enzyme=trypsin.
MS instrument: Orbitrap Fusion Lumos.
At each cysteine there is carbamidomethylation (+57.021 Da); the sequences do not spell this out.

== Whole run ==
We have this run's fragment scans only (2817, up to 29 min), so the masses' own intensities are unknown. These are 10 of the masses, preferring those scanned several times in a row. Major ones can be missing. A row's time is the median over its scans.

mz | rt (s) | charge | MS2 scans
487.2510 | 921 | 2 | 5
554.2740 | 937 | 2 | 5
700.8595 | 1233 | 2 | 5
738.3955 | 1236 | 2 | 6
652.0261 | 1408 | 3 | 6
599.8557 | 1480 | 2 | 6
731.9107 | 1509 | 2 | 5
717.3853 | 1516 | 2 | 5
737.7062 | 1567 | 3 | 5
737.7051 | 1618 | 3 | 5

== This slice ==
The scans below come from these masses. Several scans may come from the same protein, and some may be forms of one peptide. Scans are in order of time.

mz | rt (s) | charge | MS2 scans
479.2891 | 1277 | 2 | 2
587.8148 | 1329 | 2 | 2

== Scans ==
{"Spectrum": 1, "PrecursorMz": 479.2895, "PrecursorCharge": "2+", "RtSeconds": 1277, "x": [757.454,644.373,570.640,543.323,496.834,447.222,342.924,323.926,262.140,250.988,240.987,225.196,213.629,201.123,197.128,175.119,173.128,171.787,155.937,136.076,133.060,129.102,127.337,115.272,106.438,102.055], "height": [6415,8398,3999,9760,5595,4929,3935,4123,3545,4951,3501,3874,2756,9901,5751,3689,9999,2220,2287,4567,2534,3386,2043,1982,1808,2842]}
Proposed peptide: ISITSPLAR
Posterior probability: 85%
Matched peaks:
173.13: a2
175.12: y1
201.12: b2
543.32: y5
644.37: y6
757.45: y7

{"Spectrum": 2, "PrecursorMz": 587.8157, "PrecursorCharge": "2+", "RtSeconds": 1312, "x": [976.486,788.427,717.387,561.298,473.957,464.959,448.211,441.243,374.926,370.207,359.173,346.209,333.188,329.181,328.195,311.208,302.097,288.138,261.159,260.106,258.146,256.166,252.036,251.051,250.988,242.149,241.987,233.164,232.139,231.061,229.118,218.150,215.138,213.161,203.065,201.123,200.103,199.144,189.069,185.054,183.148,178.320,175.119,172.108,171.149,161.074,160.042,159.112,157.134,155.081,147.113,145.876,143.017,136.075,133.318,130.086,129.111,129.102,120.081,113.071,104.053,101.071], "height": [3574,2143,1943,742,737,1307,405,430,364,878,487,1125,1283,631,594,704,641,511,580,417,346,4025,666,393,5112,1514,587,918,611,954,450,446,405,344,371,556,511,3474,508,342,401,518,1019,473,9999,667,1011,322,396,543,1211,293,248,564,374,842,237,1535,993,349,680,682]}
Proposed peptide: VVGMAGVLDSAR
Posterior probability: 99%
Matched peaks:
104.05: immonium M
161.07: int. GM-CO
171.15: a2
175.12: y1
185.05: int. DS-H2O
189.07: int. GM
199.14: b2
201.12: int. LD-CO
203.07: int. DS
213.16: int. VL
229.12: int. LD
256.17: b3
260.11: int. GMA
288.14: int. VGM
333.19: y3
359.17: int. VGMA
448.21: y4
561.30: y5
717.39: y7
788.43: y8
976.49: y10

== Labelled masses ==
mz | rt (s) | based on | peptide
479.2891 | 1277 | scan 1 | ISITSPLAR
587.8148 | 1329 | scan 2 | VVGMAGVLDSAR